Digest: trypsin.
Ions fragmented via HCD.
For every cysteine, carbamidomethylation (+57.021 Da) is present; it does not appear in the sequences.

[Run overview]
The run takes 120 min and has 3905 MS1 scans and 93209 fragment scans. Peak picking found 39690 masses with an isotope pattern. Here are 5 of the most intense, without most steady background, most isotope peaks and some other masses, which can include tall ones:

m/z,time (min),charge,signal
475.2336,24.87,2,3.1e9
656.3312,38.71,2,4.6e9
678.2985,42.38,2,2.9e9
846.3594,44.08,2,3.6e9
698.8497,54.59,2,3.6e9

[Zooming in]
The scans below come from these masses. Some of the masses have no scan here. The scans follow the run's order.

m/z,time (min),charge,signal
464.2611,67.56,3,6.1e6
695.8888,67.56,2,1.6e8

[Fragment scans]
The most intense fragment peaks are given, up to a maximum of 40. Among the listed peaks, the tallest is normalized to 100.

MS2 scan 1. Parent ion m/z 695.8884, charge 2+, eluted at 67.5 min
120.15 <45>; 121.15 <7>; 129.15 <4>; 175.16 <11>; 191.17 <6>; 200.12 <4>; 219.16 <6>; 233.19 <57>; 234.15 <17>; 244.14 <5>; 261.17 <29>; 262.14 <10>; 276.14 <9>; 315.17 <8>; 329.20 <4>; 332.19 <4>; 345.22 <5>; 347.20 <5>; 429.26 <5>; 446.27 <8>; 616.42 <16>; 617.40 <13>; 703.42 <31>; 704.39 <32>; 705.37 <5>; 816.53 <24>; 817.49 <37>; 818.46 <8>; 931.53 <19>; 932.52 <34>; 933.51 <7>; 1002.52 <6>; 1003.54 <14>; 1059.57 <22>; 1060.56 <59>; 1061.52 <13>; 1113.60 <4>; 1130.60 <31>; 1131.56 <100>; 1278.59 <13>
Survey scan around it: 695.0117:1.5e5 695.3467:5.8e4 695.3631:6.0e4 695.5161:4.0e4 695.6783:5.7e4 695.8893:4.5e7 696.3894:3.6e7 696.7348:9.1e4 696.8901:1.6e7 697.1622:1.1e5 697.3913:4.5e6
What each peak is:
345.22 y3 +GIR
446.27 y4 +T
703.42 y7 +SGI
816.53 y8 +L
931.53 y9 +D
1059.57 y11 +GA
1130.60 y12 +A
261.17 b2 +IF
332.19 b3 +A
429.26 y4-NH3
1113.60 y12-NH3
Best match: IFAGADLSGITGIR (prob. 99%)

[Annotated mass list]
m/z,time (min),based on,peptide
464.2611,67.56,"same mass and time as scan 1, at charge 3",IFAGADLSGITGIR
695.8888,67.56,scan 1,IFAGADLSGITGIR